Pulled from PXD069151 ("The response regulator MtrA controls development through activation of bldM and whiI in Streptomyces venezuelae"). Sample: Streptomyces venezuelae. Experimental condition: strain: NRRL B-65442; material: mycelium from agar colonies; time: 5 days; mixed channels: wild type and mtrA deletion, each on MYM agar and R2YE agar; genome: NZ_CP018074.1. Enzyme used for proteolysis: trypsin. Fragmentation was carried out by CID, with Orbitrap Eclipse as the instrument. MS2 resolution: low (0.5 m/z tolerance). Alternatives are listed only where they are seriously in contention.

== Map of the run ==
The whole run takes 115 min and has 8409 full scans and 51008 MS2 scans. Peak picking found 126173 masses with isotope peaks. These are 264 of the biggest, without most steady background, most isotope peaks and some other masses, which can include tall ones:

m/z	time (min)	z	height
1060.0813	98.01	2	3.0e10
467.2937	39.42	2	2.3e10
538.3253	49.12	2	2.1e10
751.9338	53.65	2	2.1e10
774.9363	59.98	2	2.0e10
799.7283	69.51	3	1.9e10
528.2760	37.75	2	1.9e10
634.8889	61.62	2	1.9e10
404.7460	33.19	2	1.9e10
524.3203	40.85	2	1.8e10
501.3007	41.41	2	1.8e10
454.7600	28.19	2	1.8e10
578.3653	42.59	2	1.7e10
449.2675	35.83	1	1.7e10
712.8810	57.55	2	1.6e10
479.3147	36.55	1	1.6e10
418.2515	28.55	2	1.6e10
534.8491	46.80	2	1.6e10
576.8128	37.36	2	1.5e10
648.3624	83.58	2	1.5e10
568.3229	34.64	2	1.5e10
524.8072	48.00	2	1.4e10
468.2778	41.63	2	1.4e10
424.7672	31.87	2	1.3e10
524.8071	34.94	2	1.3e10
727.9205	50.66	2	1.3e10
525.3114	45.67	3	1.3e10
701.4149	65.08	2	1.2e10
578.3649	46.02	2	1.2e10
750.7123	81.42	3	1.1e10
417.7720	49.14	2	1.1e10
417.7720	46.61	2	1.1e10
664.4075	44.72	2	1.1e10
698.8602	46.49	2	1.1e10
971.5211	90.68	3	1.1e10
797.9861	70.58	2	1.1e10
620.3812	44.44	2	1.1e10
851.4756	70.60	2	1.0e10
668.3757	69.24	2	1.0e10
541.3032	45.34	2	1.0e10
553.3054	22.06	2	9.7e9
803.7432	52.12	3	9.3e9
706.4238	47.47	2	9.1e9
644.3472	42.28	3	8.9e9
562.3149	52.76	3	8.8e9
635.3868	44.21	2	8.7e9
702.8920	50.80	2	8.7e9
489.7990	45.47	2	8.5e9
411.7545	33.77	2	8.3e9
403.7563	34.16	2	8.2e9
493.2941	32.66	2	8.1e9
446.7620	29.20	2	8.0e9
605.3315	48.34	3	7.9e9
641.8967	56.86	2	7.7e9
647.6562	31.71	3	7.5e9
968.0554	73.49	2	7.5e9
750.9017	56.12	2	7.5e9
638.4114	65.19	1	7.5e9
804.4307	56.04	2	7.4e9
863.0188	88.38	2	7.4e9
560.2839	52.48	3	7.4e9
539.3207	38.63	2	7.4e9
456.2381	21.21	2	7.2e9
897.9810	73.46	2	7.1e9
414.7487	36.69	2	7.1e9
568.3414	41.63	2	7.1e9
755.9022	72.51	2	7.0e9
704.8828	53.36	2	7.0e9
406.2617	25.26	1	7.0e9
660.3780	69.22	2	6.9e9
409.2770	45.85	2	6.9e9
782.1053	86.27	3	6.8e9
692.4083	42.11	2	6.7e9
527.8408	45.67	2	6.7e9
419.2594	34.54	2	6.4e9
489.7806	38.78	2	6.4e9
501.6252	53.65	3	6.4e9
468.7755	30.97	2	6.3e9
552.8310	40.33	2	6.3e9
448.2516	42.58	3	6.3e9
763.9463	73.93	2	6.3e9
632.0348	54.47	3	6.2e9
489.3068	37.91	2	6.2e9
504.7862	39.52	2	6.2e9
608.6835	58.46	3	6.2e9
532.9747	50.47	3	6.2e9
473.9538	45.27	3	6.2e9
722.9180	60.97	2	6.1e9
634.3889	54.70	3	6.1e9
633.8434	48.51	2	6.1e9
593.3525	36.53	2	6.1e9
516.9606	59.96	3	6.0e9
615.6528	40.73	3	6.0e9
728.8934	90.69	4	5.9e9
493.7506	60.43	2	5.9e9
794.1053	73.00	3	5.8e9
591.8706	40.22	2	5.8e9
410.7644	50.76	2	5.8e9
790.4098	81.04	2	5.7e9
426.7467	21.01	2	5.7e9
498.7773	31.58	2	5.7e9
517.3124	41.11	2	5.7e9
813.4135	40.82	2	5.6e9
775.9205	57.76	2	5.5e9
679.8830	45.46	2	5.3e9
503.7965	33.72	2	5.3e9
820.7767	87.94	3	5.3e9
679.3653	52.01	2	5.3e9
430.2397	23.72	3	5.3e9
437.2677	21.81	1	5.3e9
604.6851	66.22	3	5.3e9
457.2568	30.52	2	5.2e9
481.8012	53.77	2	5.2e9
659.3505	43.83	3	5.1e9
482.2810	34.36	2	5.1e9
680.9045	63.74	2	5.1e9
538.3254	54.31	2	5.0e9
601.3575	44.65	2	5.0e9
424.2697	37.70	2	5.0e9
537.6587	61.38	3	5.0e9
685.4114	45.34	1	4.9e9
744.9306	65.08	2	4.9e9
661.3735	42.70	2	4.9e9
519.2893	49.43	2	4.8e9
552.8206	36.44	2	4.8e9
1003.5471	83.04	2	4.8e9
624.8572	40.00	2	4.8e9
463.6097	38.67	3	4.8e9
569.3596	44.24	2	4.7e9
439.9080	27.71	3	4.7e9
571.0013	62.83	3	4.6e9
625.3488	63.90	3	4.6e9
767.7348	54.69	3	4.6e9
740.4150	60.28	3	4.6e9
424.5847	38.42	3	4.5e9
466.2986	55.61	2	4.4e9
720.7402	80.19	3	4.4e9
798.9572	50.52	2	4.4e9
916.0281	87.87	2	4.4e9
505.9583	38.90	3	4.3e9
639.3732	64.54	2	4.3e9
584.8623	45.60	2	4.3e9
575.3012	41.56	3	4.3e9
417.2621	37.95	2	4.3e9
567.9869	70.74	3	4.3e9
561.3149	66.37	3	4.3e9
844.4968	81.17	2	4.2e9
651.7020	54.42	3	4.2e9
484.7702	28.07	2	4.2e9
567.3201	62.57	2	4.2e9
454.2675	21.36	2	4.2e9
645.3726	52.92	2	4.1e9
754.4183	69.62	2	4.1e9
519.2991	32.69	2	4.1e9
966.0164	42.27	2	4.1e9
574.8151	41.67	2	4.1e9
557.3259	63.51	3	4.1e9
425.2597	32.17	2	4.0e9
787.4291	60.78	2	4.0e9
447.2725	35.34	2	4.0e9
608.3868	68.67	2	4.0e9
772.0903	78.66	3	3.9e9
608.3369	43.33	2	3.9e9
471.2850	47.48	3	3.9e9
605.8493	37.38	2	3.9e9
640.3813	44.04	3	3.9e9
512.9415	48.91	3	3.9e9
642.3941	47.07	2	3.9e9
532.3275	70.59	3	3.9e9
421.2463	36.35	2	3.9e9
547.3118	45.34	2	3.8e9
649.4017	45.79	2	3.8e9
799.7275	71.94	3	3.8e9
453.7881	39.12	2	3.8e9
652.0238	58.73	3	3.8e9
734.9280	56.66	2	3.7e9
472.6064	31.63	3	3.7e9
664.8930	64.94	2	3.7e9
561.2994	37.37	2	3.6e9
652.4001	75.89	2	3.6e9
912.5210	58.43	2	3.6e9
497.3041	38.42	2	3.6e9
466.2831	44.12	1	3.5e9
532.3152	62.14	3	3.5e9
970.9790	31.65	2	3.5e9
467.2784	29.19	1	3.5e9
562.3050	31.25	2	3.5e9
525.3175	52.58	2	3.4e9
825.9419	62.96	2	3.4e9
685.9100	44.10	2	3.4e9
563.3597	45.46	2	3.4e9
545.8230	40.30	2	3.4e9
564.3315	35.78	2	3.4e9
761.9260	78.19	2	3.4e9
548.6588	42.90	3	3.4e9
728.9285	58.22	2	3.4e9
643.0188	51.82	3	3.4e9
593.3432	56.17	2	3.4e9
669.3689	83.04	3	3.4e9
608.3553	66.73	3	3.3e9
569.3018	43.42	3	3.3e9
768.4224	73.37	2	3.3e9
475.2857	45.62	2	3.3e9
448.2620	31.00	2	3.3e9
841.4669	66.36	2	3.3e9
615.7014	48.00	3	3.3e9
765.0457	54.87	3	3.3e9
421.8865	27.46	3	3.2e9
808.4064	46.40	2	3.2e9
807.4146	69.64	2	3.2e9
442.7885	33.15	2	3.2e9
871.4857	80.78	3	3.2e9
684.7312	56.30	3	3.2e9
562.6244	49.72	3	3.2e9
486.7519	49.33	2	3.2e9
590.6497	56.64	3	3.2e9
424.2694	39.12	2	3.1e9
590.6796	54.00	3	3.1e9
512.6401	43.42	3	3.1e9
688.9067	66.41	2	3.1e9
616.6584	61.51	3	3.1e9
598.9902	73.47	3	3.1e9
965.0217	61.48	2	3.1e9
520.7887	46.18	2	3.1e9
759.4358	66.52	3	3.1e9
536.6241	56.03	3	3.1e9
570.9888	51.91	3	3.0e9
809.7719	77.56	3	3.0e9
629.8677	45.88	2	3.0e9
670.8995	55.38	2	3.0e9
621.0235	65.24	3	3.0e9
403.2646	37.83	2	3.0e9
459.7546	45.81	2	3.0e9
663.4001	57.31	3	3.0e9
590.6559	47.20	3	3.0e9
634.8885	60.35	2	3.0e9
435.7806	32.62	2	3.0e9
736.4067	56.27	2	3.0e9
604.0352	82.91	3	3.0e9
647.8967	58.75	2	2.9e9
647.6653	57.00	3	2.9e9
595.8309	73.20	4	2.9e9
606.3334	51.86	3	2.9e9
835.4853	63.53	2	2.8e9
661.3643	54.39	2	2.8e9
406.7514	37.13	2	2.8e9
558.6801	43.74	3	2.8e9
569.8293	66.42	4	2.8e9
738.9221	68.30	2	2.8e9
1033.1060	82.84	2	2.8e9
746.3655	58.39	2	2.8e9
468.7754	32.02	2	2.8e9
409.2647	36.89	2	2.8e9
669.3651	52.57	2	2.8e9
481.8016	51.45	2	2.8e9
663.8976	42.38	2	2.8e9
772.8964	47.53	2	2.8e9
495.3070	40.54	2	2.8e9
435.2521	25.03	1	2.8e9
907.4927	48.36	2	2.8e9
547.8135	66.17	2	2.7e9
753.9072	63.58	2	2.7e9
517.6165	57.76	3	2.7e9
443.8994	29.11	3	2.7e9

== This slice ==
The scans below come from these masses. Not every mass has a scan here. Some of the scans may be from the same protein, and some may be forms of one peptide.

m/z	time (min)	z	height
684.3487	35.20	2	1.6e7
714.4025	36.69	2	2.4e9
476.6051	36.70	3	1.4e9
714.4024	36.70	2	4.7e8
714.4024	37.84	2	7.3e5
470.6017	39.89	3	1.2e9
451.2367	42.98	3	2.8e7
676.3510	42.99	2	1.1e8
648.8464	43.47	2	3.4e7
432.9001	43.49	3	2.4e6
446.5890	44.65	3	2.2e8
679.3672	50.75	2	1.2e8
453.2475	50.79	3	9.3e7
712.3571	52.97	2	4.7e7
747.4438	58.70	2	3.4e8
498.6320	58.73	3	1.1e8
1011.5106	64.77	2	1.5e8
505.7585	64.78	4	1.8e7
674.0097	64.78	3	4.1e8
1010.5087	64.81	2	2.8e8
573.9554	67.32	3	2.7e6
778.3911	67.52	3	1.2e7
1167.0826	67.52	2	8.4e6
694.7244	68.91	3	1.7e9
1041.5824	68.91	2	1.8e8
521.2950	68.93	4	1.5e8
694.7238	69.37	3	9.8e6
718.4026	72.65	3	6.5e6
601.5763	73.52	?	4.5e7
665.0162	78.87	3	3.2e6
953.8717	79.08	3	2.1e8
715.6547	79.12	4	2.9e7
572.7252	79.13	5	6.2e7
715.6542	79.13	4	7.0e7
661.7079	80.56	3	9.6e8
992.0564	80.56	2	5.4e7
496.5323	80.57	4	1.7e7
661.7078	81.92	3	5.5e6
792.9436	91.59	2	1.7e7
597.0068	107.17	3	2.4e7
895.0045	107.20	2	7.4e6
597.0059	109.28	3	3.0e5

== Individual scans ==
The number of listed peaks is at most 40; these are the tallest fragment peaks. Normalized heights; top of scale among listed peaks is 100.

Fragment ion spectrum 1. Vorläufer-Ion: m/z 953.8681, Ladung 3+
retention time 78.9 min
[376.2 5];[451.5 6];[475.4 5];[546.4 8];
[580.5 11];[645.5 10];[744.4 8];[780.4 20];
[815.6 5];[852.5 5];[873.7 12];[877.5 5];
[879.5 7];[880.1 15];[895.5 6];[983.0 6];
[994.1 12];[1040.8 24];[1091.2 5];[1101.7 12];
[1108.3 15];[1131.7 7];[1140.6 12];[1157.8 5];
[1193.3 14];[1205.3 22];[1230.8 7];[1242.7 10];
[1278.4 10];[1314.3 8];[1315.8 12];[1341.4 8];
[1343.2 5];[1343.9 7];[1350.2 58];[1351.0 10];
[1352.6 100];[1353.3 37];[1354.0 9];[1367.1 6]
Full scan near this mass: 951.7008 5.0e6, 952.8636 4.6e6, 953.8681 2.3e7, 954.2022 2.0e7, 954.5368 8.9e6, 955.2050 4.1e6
Peaks accounted for: 451.5 = y1, 580.5 = y2, 895.5 = y5, 744.4 = y7++, 815.6 = y9++, 880.1 = y10++, 994.1 = y12++, 1108.3 = y14++, 1157.8 = y15++, 1193.3 = y16++, 1242.7 = y17++, 376.2 = b1, 475.4 = b2, 546.4 = b3, 645.5 = b4, 873.7 = b6, 1101.7 = b8, 1230.8 = b9, 983.0 = b13++, 1040.8 = b14++, 1091.2 = b15++, 1140.6 = b16++, 1205.3 = b17++, 877.5 = y5-H2O, 1131.7 = b16-H2O++, 780.4 = y4 or y8++
Likeliest peptide: [+304.2071]-AVAVLDLDEAAC[+57.0215]K[+304.2071]DTVEK[+304.2071]
Probability: 0.99

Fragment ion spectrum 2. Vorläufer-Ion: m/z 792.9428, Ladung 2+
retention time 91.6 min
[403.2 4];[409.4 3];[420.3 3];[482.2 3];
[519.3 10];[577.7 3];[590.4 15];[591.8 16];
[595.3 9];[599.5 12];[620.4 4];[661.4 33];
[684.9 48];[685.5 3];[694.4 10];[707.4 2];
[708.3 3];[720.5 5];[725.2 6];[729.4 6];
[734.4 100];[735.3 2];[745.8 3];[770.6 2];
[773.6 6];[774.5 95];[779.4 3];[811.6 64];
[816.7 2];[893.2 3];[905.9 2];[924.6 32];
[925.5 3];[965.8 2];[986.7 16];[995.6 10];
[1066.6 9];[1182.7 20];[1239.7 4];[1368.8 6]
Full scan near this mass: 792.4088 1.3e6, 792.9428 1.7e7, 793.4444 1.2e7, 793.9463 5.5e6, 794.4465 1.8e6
Peaks accounted for: 403.2 = y4, 599.5 = y6, 811.6 = y8, 924.6 = y9, 995.6 = y10, 1066.6 = y11, 420.3 = b1, 519.3 = b2, 590.4 = b3, 661.4 = b4, 774.5 = b5, 986.7 = b7, 1182.7 = b9, 1239.7 = b10, 1368.8 = b11, 925.5 = y9 M+1
Likeliest peptide: [+304.2071]-DVAALPDPVGEVV
Probability: 0.99

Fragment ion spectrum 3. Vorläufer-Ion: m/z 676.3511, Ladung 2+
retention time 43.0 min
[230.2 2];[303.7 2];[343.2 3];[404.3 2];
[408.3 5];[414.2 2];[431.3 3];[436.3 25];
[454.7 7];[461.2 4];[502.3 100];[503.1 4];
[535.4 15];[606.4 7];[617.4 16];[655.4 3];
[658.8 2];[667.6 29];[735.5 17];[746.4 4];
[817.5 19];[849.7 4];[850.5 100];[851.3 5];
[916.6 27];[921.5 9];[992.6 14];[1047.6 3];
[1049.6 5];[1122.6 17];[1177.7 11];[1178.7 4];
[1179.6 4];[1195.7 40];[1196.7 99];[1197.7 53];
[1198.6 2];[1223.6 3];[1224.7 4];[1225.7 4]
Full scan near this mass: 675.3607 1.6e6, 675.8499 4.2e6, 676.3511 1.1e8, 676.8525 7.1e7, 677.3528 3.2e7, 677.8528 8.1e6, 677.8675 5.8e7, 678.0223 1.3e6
Peaks accounted for: 431.3 = y4, 502.3 = y5, 617.4 = y6, 746.4 = y7, 817.5 = y8, 916.6 = y9, 436.3 = b1, 535.4 = b2, 606.4 = b3, 735.5 = b4, 850.5 = b5, 921.5 = b6, 992.6 = b7, 1049.6 = b8, 1177.7 = b9, 343.2 = y3-NH3, 414.2 = y4-NH3, 408.3 = a1, 667.6 = p-H2O++, 503.1 = y5 M+1, 851.3 = b5 M+1, 1178.7 = b9 M+1
Likeliest peptide: [+304.2071]-MVAEDAAGQR
Probability: 0.99

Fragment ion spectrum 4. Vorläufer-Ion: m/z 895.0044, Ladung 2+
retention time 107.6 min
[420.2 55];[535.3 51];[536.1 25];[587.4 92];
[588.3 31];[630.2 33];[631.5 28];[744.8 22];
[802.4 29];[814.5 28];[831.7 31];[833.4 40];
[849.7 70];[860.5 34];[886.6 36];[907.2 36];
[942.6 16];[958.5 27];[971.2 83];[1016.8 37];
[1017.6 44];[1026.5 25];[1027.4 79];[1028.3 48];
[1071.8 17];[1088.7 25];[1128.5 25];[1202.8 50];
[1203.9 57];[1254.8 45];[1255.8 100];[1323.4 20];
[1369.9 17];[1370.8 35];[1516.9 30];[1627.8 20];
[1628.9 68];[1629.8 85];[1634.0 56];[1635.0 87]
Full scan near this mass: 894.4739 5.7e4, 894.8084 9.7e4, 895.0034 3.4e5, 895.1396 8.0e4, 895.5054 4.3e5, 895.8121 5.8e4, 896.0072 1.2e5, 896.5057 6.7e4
Peaks accounted for: 587.4 = y5, 886.6 = y8, 1254.8 = y12, 1369.9 = y13, 420.2 = b1, 535.3 = b2, 1016.8 = b7, 1202.8 = b9, 814.5 = b5-H2O, 1255.8 = b10-H2O, 588.3 = y5 M+1
Likeliest peptide: [+304.2071]-DDALLAIADALEVR
Probability: 0.90

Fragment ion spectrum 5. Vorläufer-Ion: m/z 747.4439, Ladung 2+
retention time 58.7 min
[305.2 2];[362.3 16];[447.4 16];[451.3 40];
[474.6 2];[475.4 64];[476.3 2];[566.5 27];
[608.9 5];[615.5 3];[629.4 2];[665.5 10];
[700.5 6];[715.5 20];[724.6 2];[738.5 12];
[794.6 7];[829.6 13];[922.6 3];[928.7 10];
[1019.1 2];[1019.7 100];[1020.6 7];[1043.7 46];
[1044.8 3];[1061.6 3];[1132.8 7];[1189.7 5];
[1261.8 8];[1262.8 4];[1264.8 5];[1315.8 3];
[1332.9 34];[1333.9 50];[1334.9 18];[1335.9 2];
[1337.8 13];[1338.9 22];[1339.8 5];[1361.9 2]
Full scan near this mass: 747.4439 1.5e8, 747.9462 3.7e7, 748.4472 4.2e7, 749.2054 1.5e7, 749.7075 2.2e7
Peaks accounted for: 451.3 = y1, 566.5 = y2, 665.5 = y3, 794.6 = y4, 922.6 = y6, 1019.7 = y7, 1132.8 = y8, 362.3 = b1, 475.4 = b2, 629.4 = b4, 700.5 = b5, 829.6 = b6, 928.7 = b7, 1043.7 = b8, 447.4 = a2, 738.5 = p-H2O++, 476.3 = b2 M+1, 1020.6 = y7 M+1, 1044.8 = b8 M+1
Likeliest peptide: [+304.2071]-GLPGAEVDK[+304.2071]
Probability: 0.99

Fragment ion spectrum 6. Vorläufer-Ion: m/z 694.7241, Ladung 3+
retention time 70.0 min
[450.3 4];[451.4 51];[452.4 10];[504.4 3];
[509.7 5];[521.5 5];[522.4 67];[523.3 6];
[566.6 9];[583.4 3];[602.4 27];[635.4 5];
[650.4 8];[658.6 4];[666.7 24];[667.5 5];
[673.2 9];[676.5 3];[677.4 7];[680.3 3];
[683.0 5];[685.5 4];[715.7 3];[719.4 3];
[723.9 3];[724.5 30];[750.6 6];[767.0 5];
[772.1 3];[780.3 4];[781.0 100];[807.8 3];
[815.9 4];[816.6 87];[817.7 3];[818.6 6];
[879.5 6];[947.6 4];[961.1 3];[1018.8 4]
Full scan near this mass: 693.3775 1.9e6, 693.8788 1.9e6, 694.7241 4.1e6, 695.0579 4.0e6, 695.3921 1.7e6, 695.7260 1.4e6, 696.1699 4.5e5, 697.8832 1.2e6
Peaks accounted for: 451.4 = y1, 522.4 = y2, 635.4 = y3, 750.6 = y4, 879.5 = y5, 719.4 = b4, 818.6 = b5, 947.6 = b6, 1018.8 = b7, 602.4 = b9++, 666.7 = b10++, 724.5 = b11++, 781.0 = b12++, 816.6 = b13++, 504.4 = y2-H2O, 452.4 = y1 M+1, 523.3 = y2 M+1
Likeliest peptide: [+304.2071]-TAEIVEANAEDIAK[+304.2071]
Probability: 0.99

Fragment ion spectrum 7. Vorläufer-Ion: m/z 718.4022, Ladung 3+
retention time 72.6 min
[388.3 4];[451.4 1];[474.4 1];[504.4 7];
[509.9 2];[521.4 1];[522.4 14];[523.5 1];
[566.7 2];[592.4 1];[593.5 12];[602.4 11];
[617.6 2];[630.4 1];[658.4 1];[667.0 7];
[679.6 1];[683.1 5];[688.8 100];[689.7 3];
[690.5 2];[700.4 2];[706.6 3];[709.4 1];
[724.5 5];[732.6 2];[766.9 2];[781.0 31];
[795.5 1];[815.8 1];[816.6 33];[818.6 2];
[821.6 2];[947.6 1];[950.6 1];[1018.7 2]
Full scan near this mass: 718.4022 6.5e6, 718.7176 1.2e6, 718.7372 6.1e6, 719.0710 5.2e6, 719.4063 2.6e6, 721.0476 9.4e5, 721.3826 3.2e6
Against scan 6, the neutral mass is about 71.03 Da heavier. Shared peaks include scan 6's b5, b9++, b10++, b11++, b12++ and b13++. Moved by the same mass: that scan's y1 to 522.4 (y2 here), y2 to 593.5 (y3 here), y3 to 706.6 (y4 here).
Peaks accounted for: 522.4 = y2, 593.5 = y3, 706.6 = y4, 818.6 = b5, 602.4 = b9++, 667.0 = b10++, 724.5 = b11++, 781.0 = b12++, 816.6 = b13++, 504.4 = y2-H2O, 523.5 = y2 M+1
Likeliest peptide: [+304.2071]-TAEIVEANAEDIAK[+304.2071]A
Probability: 0.90

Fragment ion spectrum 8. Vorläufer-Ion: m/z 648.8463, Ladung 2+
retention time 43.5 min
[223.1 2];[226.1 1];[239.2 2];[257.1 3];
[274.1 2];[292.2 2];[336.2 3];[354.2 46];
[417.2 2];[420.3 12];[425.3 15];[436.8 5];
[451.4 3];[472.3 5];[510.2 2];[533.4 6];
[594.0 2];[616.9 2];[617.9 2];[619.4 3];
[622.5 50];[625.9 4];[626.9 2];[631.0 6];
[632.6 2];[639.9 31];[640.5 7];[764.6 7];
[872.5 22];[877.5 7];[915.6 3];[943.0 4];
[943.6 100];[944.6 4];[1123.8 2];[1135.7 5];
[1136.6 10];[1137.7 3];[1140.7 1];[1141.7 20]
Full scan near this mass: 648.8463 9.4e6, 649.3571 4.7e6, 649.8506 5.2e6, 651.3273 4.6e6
Peaks accounted for: 257.1 = y2, 354.2 = y3, 425.3 = y4, 877.5 = y8, 420.3 = b1, 533.4 = b2, 872.5 = b5, 943.6 = b6, 1141.7 = b8, 239.2 = y2-H2O, 336.2 = y3-H2O, 619.4 = a3, 915.6 = a6, 639.9 = p-H2O++, 944.6 = b6 M+1
Likeliest peptide: [+304.2071]-DINPQAPTH
Probability: 0.99

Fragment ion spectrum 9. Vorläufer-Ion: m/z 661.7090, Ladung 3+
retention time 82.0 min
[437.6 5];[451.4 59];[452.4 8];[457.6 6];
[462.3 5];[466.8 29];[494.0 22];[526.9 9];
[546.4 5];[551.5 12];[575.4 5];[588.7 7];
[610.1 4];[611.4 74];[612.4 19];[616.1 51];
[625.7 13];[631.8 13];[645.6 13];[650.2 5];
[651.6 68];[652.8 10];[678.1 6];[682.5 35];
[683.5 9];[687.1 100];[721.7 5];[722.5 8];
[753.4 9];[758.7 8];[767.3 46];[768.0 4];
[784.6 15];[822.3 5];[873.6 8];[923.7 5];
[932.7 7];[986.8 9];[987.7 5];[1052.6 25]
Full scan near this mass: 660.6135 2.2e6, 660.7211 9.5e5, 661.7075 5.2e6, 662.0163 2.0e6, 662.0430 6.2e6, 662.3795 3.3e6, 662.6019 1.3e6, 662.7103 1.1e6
Against scan 1, the neutral mass is about 876.48 Da lighter. Shared peaks include that scan's b3, b4, b6 and y1. Moved by the same mass, divided by the ion's charge: that scan's b17++ to 767.3 (b12++ here).
Peaks accounted for: 451.4 = y1, 611.4 = y2, 682.5 = y3, 753.4 = y4, 546.4 = b3, 645.6 = b4, 758.7 = b5, 873.6 = b6, 437.6 = b6++, 986.8 = b7, 494.0 = b7++, 551.5 = b8++, 616.1 = b9++, 651.6 = b10++, 687.1 = b11++, 767.3 = b12++, 678.1 = b11-H2O++, 452.4 = y1 M+1, 612.4 = y2 M+1, 683.5 = y3 M+1, 987.7 = b7 M+1
Likeliest peptide: [+304.2071]-AVAVLDLDEAAC[+57.0215]K[+304.2071]
Probability: 0.85
Not ruled out: [+304.2071]-AVAVIDLDEAAC[+57.0215]K[+304.2071] (0.15)

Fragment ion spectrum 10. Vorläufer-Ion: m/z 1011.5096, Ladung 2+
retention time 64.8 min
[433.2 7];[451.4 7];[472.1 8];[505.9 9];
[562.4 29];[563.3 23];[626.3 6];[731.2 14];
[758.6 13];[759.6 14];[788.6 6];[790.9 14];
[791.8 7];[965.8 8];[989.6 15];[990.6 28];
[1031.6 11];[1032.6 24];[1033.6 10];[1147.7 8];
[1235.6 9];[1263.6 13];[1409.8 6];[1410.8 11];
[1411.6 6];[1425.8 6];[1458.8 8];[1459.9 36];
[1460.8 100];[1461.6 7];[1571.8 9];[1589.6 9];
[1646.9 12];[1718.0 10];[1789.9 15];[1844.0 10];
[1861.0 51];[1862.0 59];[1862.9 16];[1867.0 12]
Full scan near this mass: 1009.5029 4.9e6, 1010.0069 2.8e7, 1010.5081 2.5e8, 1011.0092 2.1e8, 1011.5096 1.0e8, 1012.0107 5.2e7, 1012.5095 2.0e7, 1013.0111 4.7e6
Peaks accounted for: 451.4 = y1, 758.6 = y3, 1031.6 = y5, 1459.9 = y9, 433.2 = b2, 562.4 = b3, 788.6 = b5, 990.6 = b7, 1263.6 = b9, 1410.8 = b10, 1571.8 = y10-NH3, 1411.6 = b10 M+1
Likeliest peptide: [+304.2071]-AGEPQ[+0.9840]SDC[+57.0215]LFC[+57.0215]K[+304.2071] as its M+1 isotope
Probability: 0.30
Not ruled out: [+304.2071]-AGEPQSDC[+57.0215]LFC[+57.0215]K[+304.2071] as its M+2 isotope (0.30)

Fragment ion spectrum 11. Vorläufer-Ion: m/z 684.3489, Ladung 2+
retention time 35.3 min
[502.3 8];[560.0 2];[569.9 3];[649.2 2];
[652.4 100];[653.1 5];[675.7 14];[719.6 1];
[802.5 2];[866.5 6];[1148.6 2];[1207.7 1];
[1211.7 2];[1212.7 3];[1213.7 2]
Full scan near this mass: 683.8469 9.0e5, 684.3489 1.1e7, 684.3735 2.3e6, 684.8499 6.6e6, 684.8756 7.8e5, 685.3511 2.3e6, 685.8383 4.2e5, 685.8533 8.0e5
Peaks accounted for: 502.3 = y5, 866.5 = b5
Likeliest peptide: [+304.2071]-M[+15.9949]VAEDAAGQR
Probability: 0.60

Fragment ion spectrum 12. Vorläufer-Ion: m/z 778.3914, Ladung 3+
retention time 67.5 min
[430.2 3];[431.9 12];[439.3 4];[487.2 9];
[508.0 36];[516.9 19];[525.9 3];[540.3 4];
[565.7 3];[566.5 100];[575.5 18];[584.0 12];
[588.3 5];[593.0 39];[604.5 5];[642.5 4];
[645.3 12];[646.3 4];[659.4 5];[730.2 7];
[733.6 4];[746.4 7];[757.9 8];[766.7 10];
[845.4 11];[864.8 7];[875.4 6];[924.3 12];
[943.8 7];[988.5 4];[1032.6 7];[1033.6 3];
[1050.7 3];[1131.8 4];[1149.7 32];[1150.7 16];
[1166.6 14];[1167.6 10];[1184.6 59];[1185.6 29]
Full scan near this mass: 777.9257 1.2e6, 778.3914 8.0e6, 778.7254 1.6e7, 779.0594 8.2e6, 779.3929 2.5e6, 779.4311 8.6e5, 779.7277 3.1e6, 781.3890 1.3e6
Peaks accounted for: 430.2 = y3, 487.2 = y4, 588.3 = y5, 645.3 = y6, 746.4 = y7, 875.4 = y8, 988.5 = y9, 1184.6 = y11, 593.0 = y11++, 642.5 = y12++, 604.5 = b3, 733.6 = b4, 431.9 = b5++, 1050.7 = b7, 1149.7 = b8, 575.5 = b8++, 845.4 = b13++, 924.3 = b15++, 1166.6 = y11-H2O, 584.0 = y11-H2O++, 1032.6 = b7-H2O, 1131.8 = b8-H2O, 646.3 = y6 M+1, 1033.6 = b7-H2O M+1, 1150.7 = b8 M+1, 1167.6 = y11-H2O M+1, 1185.6 = y11 M+1
Likeliest peptide: [+304.2071]-TVVEESTVPVIETGTGNC[+57.0215]H
Probability: 0.99

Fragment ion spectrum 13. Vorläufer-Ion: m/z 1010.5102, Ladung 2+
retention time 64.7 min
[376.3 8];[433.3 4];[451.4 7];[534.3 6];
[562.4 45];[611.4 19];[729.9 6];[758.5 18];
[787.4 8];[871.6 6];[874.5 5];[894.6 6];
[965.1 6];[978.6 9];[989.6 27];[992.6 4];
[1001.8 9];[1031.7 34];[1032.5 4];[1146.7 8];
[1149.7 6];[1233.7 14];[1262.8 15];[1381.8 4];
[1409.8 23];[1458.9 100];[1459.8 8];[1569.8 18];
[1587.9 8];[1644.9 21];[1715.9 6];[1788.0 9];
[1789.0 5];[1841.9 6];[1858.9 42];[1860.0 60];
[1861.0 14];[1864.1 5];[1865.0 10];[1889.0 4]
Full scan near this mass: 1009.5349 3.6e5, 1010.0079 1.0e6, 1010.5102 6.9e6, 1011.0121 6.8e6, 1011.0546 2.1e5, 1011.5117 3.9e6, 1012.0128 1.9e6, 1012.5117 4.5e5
Peaks accounted for: 451.4 = y1, 611.4 = y2, 758.5 = y3, 871.6 = y4, 1031.7 = y5, 1146.7 = y6, 1233.7 = y7, 1458.9 = y9, 729.9 = y9++, 1587.9 = y10, 1644.9 = y11, 376.3 = b1, 433.3 = b2, 562.4 = b3, 787.4 = b5, 874.5 = b6, 989.6 = b7, 1149.7 = b8, 1262.8 = b9, 1409.8 = b10, 1569.8 = b11, 534.3 = a3, 1381.8 = a10, 1001.8 = p-H2O++, 1032.5 = y5 M+1, 1459.8 = y9 M+1
Likeliest peptide: [+304.2071]-AGEPQSDC[+57.0215]LFC[+57.0215]K[+304.2071]
Probability: 0.99

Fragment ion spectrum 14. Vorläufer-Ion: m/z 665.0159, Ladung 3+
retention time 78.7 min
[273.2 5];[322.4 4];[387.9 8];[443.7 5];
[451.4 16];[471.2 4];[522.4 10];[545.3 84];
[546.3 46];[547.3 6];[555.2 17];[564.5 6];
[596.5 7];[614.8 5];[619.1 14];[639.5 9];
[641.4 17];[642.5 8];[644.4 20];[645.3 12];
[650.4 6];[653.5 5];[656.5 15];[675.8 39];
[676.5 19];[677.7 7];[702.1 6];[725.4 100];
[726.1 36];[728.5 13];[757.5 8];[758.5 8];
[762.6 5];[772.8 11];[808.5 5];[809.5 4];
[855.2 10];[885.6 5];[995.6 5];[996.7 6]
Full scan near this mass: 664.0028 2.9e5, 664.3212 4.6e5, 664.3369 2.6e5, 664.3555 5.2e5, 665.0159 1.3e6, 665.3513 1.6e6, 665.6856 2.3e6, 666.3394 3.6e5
Peaks accounted for: 545.3 = y5, 273.2 = y5++, 644.4 = y6, 757.5 = y7, 885.6 = y8, 471.2 = b6, 641.4 = b8, 995.6 = b12, 555.2 = b13++, 619.1 = b14++, 675.8 = b15++, 725.4 = b16++, 642.5 = b8 M+1
Likeliest peptide: DAVGGAGLPADAIQLVPGESR
Probability: 0.90

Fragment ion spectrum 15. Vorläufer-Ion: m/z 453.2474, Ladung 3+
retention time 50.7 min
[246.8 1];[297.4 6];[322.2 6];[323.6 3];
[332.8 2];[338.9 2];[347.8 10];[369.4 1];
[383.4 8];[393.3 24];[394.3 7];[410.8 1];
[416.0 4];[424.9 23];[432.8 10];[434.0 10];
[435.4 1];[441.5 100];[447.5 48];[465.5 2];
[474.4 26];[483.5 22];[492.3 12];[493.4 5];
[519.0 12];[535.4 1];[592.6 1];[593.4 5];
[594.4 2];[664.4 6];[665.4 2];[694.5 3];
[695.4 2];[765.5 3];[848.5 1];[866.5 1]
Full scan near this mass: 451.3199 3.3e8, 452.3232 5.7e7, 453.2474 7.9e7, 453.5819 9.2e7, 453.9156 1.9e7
Peaks accounted for: 322.2 = y2, 393.3 = y3, 492.3 = y4, 593.4 = y5, 297.4 = y5++, 694.5 = y6, 347.8 = y6++, 535.4 = b2, 664.4 = b3, 332.8 = b3++, 765.5 = b4, 383.4 = b4++, 866.5 = b5, 483.5 = b6++, 519.0 = b7++, 424.9 = b5-H2O++, 474.4 = b6-H2O++, 447.5 = p-H2O+++, 394.3 = y3 M+1, 493.4 = y4 M+1, 594.4 = y5 M+1, 665.4 = b3 M+1, 695.4 = y6 M+1
Likeliest peptide: [+304.2071]-ETETTVAFR
Probability: 0.99

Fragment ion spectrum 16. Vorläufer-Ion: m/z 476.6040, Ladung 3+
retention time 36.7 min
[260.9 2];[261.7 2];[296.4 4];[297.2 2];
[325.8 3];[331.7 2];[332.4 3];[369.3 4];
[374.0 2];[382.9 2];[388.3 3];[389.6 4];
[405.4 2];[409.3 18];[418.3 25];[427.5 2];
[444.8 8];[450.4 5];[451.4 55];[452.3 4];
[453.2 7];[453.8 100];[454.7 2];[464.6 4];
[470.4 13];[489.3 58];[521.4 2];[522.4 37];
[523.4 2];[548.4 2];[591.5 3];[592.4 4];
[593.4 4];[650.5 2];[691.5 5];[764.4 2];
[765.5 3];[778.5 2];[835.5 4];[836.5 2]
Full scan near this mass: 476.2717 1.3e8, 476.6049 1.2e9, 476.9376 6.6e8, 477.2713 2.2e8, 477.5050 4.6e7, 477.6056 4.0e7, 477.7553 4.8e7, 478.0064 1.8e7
Peaks accounted for: 451.4 = y1, 522.4 = y2, 593.4 = y3, 650.5 = y4, 325.8 = y4++, 369.3 = y5++, 691.5 = b4, 778.5 = b5, 835.5 = b6, 418.3 = b6++, 453.8 = b7++, 489.3 = b8++, 409.3 = b6-H2O++, 444.8 = b7-H2O++, 452.3 = y1 M+1, 523.4 = y2 M+1, 836.5 = b6 M+1
Likeliest peptide: [+304.2071]-EGAESGAAK[+304.2071]
Probability: 0.99

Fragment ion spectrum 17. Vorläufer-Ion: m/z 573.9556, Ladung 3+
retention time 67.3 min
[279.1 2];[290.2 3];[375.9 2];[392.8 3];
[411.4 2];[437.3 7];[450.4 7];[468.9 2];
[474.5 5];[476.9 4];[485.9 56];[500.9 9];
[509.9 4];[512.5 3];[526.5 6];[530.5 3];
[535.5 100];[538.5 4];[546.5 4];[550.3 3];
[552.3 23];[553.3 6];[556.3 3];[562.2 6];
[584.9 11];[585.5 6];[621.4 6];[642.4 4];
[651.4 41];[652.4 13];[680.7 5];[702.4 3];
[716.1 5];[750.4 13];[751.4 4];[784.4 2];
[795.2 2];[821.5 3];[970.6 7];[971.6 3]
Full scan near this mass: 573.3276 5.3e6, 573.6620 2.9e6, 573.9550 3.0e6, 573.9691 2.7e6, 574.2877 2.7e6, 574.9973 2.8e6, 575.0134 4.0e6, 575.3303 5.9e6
Peaks accounted for: 290.2 = y2, 437.3 = y3, 552.3 = y4, 651.4 = y5, 750.4 = y6, 375.9 = y6++, 821.5 = y7, 411.4 = y7++, 468.9 = y8++, 621.4 = b4, 784.4 = b5, 450.4 = b6++, 970.6 = b7, 485.9 = b7++, 535.5 = b8++, 584.9 = b9++, 642.4 = b10++, 553.3 = y4 M+1, 652.4 = y5 M+1, 751.4 = y6 M+1, 971.6 = b7 M+1
Likeliest peptide: [+304.2071]-TSGAYDAVVDFDR
Probability: 0.99

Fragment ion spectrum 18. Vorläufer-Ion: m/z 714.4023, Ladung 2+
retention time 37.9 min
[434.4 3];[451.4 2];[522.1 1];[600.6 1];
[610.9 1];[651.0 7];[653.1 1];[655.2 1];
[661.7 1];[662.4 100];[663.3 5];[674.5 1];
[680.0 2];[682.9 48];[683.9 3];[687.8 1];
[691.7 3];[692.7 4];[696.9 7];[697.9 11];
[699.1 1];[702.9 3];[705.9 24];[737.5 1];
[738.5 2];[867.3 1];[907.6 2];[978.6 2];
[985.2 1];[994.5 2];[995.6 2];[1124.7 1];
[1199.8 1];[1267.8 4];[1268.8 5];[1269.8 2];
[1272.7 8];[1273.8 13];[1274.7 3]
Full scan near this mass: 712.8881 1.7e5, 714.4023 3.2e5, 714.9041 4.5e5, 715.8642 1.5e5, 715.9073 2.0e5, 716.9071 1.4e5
Peaks accounted for: -
Likeliest peptide: [+304.2071]-EGAESGAAK[+304.2071]
Probability: 0.90

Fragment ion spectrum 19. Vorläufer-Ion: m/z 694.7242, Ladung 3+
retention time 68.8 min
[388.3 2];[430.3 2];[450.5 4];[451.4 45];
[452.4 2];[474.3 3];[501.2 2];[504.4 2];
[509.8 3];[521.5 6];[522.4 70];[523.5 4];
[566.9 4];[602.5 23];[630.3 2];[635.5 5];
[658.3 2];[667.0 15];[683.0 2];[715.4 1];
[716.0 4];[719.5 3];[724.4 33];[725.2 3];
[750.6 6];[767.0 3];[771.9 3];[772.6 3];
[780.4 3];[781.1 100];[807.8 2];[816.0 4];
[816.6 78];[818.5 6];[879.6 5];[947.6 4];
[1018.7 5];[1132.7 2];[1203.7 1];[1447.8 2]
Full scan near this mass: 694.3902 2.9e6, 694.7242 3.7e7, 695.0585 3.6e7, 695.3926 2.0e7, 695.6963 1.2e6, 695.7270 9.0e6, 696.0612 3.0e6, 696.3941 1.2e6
The same precursor as scan 6. Recurring here: that scan's b11++, b12++, b13++, y1, y2, y3, y4 and y5.
Peaks accounted for: 451.4 = y1, 522.4 = y2, 635.5 = y3, 750.6 = y4, 879.6 = y5, 719.5 = b4, 818.5 = b5, 947.6 = b6, 1018.7 = b7, 509.8 = b7++, 1132.7 = b8, 566.9 = b8++, 1203.7 = b9, 602.5 = b9++, 667.0 = b10++, 1447.8 = b11, 724.4 = b11++, 781.1 = b12++, 816.6 = b13++, 504.4 = y2-H2O, 771.9 = b12-H2O++, 452.4 = y1 M+1, 523.5 = y2 M+1
Likeliest peptide: [+304.2071]-TAEIVEANAEDIAK[+304.2071]
Probability: 0.99

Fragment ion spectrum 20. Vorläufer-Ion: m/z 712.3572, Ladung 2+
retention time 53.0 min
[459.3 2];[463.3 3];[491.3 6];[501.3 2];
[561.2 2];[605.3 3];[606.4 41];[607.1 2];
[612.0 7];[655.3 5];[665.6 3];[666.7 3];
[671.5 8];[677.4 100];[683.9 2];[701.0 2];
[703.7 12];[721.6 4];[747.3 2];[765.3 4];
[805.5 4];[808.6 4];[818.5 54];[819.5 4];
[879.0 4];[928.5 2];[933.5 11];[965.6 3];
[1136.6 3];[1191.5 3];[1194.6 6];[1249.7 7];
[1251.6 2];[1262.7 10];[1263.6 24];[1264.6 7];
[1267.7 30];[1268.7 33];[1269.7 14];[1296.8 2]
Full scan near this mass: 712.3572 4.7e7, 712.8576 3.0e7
Peaks accounted for: 459.3 = y5, 747.3 = y7, 818.5 = y8, 933.5 = y9, 491.3 = b1, 606.4 = b2, 677.4 = b3, 805.5 = b4, 965.6 = b5, 1136.6 = b8, 1249.7 = b9, 463.3 = a1, 703.7 = p-H2O++, 819.5 = y8 M+1
Likeliest peptide: [+304.2071]-WDAQC[+57.0215]GGGLR
Probability: 0.99

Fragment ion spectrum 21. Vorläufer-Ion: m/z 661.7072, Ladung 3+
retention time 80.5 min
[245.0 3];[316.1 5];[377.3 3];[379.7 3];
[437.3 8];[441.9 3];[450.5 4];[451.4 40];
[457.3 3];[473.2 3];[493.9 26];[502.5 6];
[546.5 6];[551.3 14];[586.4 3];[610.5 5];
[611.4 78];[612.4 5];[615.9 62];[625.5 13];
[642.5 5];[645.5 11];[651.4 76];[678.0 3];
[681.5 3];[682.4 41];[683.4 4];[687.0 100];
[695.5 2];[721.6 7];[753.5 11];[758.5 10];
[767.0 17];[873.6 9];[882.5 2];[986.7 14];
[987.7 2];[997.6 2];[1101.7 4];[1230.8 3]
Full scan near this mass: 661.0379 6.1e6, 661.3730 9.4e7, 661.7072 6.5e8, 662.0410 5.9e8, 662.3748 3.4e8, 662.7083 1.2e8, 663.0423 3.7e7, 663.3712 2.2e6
Same precursor as scan 9. Shared peaks include that scan's b9++, b10++, b11++, b12++, y1, y2, y3 and y4.
Peaks accounted for: 451.4 = y1, 611.4 = y2, 682.4 = y3, 753.5 = y4, 377.3 = y4++, 882.5 = y5, 441.9 = y5++, 997.6 = y6, 546.5 = b3, 645.5 = b4, 758.5 = b5, 873.6 = b6, 437.3 = b6++, 986.7 = b7, 493.9 = b7++, 1101.7 = b8, 551.3 = b8++, 1230.8 = b9, 615.9 = b9++, 651.4 = b10++, 687.0 = b11++, 767.0 = b12++, 642.5 = b10-H2O++, 678.0 = b11-H2O++, 612.4 = y2 M+1, 683.4 = y3 M+1, 987.7 = b7 M+1
Likeliest peptide: [+304.2071]-AVAVLDLDEAAC[+57.0215]K[+304.2071]
Probability: 0.85
Not ruled out: [+304.2071]-AVAVIDLDEAAC[+57.0215]K[+304.2071] (0.15)

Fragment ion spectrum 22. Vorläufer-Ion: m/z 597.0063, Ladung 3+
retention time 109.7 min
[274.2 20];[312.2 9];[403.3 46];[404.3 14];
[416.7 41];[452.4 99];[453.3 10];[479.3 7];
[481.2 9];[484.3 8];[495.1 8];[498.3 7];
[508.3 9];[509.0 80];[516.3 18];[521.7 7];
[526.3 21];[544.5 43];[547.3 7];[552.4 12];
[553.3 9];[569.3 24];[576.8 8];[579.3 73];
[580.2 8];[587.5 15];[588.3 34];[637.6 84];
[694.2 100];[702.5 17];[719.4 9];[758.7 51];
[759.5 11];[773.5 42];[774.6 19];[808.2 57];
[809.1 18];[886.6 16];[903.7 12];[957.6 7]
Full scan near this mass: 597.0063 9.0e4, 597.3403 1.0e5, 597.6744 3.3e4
Peaks accounted for: 274.2 = y2, 403.3 = y3, 516.3 = y4, 587.5 = y5, 702.5 = y6, 773.5 = y7, 886.6 = y8, 957.6 = y9, 479.3 = y9++, 719.4 = b4, 903.7 = b6, 509.0 = b7++, 544.5 = b8++, 637.6 = b10++, 694.2 = b11++, 758.7 = b12++, 808.2 = b13++, 498.3 = y4-H2O, 588.3 = b3-H2O, 404.3 = y3 M+1, 774.6 = y7 M+1
Likeliest peptide: [+304.2071]-DDALLAIADALEVR
Probability: 0.99

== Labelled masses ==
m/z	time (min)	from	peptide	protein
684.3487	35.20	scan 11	[+304.2071]-M[+15.9949]VAEDAAGQR (uncertain)	asnB, if the peptide is right
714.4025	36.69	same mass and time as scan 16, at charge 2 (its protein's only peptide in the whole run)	[+304.2071]-EGAESGAAK[+304.2071]	xylA (rests on one peptide)
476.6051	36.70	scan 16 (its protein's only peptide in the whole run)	[+304.2071]-EGAESGAAK[+304.2071]	xylA (rests on one peptide)
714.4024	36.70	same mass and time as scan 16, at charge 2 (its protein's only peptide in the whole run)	[+304.2071]-EGAESGAAK[+304.2071]	xylA (rests on one peptide)
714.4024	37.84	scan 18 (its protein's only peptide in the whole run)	[+304.2071]-EGAESGAAK[+304.2071]	xylA (rests on one peptide)
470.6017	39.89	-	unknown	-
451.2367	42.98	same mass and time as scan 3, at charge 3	[+304.2071]-MVAEDAAGQR	asnB
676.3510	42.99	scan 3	[+304.2071]-MVAEDAAGQR	asnB
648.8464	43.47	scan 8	[+304.2071]-DINPQAPTH	Histidine triad nucleotide-binding protein (A0A5P2B1P8)
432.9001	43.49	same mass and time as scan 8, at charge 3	[+304.2071]-DINPQAPTH	Histidine triad nucleotide-binding protein (A0A5P2B1P8)
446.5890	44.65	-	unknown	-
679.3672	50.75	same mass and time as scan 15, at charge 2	[+304.2071]-ETETTVAFR	Histidine triad nucleotide-binding protein (A0A5P2B1P8)
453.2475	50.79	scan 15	[+304.2071]-ETETTVAFR	Histidine triad nucleotide-binding protein (A0A5P2B1P8)
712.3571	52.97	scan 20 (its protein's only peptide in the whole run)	[+304.2071]-WDAQC[+57.0215]GGGLR	NsdA (A0A5P2D3Y3) (rests on one peptide)
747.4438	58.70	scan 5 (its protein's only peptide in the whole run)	[+304.2071]-GLPGAEVDK[+304.2071]	ABC transporter ATP-binding protein (A0A5P2ASP9) (rests on one peptide)
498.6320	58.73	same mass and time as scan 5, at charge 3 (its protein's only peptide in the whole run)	[+304.2071]-GLPGAEVDK[+304.2071]	ABC transporter ATP-binding protein (A0A5P2ASP9) (rests on one peptide)
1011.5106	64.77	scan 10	[+304.2071]-AGEPQ[+0.9840]SDC[+57.0215]LFC[+57.0215]K[+304.2071] as its M+1 isotope (only a guess)	Histidine triad nucleotide-binding protein (A0A5P2B1P8), if the peptide is right
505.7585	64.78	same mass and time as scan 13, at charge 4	[+304.2071]-AGEPQSDC[+57.0215]LFC[+57.0215]K[+304.2071]	Histidine triad nucleotide-binding protein (A0A5P2B1P8)
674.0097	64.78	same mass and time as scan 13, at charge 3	[+304.2071]-AGEPQSDC[+57.0215]LFC[+57.0215]K[+304.2071]	Histidine triad nucleotide-binding protein (A0A5P2B1P8)
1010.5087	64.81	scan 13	[+304.2071]-AGEPQSDC[+57.0215]LFC[+57.0215]K[+304.2071]	Histidine triad nucleotide-binding protein (A0A5P2B1P8)
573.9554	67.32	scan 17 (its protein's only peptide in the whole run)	[+304.2071]-TSGAYDAVVDFDR	G-D-S-L family lipolytic protein (A0A5P2AUF5) (rests on one peptide)
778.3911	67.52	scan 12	[+304.2071]-TVVEESTVPVIETGTGNC[+57.0215]H	proA
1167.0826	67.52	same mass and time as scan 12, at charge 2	[+304.2071]-TVVEESTVPVIETGTGNC[+57.0215]H	proA
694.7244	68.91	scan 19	[+304.2071]-TAEIVEANAEDIAK[+304.2071]	proA
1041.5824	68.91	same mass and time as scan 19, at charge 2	[+304.2071]-TAEIVEANAEDIAK[+304.2071]	proA
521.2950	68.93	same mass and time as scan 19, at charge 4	[+304.2071]-TAEIVEANAEDIAK[+304.2071]	proA
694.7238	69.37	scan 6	[+304.2071]-TAEIVEANAEDIAK[+304.2071]	proA
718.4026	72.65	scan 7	[+304.2071]-TAEIVEANAEDIAK[+304.2071]A	proA
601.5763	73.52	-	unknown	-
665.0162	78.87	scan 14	DAVGGAGLPADAIQLVPGESR	proA
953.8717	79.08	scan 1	[+304.2071]-AVAVLDLDEAAC[+57.0215]K[+304.2071]DTVEK[+304.2071]	Beta-ketoacyl-ACP reductase (A0A5P2AZ28)
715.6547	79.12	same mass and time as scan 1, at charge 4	[+304.2071]-AVAVLDLDEAAC[+57.0215]K[+304.2071]DTVEK[+304.2071]	Beta-ketoacyl-ACP reductase (A0A5P2AZ28)
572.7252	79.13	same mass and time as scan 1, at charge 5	[+304.2071]-AVAVLDLDEAAC[+57.0215]K[+304.2071]DTVEK[+304.2071]	Beta-ketoacyl-ACP reductase (A0A5P2AZ28)
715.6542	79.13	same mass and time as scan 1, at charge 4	[+304.2071]-AVAVLDLDEAAC[+57.0215]K[+304.2071]DTVEK[+304.2071]	Beta-ketoacyl-ACP reductase (A0A5P2AZ28)
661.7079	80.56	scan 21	[+304.2071]-AVAVLDLDEAAC[+57.0215]K[+304.2071]	Beta-ketoacyl-ACP reductase (A0A5P2AZ28)
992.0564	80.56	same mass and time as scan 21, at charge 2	[+304.2071]-AVAVLDLDEAAC[+57.0215]K[+304.2071]	Beta-ketoacyl-ACP reductase (A0A5P2AZ28)
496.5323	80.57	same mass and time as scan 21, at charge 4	[+304.2071]-AVAVLDLDEAAC[+57.0215]K[+304.2071]	Beta-ketoacyl-ACP reductase (A0A5P2AZ28)
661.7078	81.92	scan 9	[+304.2071]-AVAVLDLDEAAC[+57.0215]K[+304.2071]	Beta-ketoacyl-ACP reductase (A0A5P2AZ28)
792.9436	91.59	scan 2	[+304.2071]-DVAALPDPVGEVV	a variant or close relative of proA
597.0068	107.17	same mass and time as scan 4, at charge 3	[+304.2071]-DDALLAIADALEVR	proA
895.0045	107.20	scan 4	[+304.2071]-DDALLAIADALEVR	proA
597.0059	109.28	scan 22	[+304.2071]-DDALLAIADALEVR	proA

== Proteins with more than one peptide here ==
- Scans 1, 9 and 21: 2 peptides of Beta-ketoacyl-ACP reductase (DEJ46_33805, A0A5P2AZ28). These scans cover residues 32-49 of its 253 residues.
- Scans 2, 4, 6, 7, 12, 14, 19 and 22: 6 peptides of Gamma-glutamyl phosphate reductase (proA, A0A5P2AWV0) or of its close relatives.
- Scans 8, 13 and 15: 3 peptides of Histidine triad nucleotide-binding protein (DEJ46_26780, A0A5P2B1P8). These scans cover residues 2-13 and 26-43 of its 119 residues. Scan 10 may belong here too.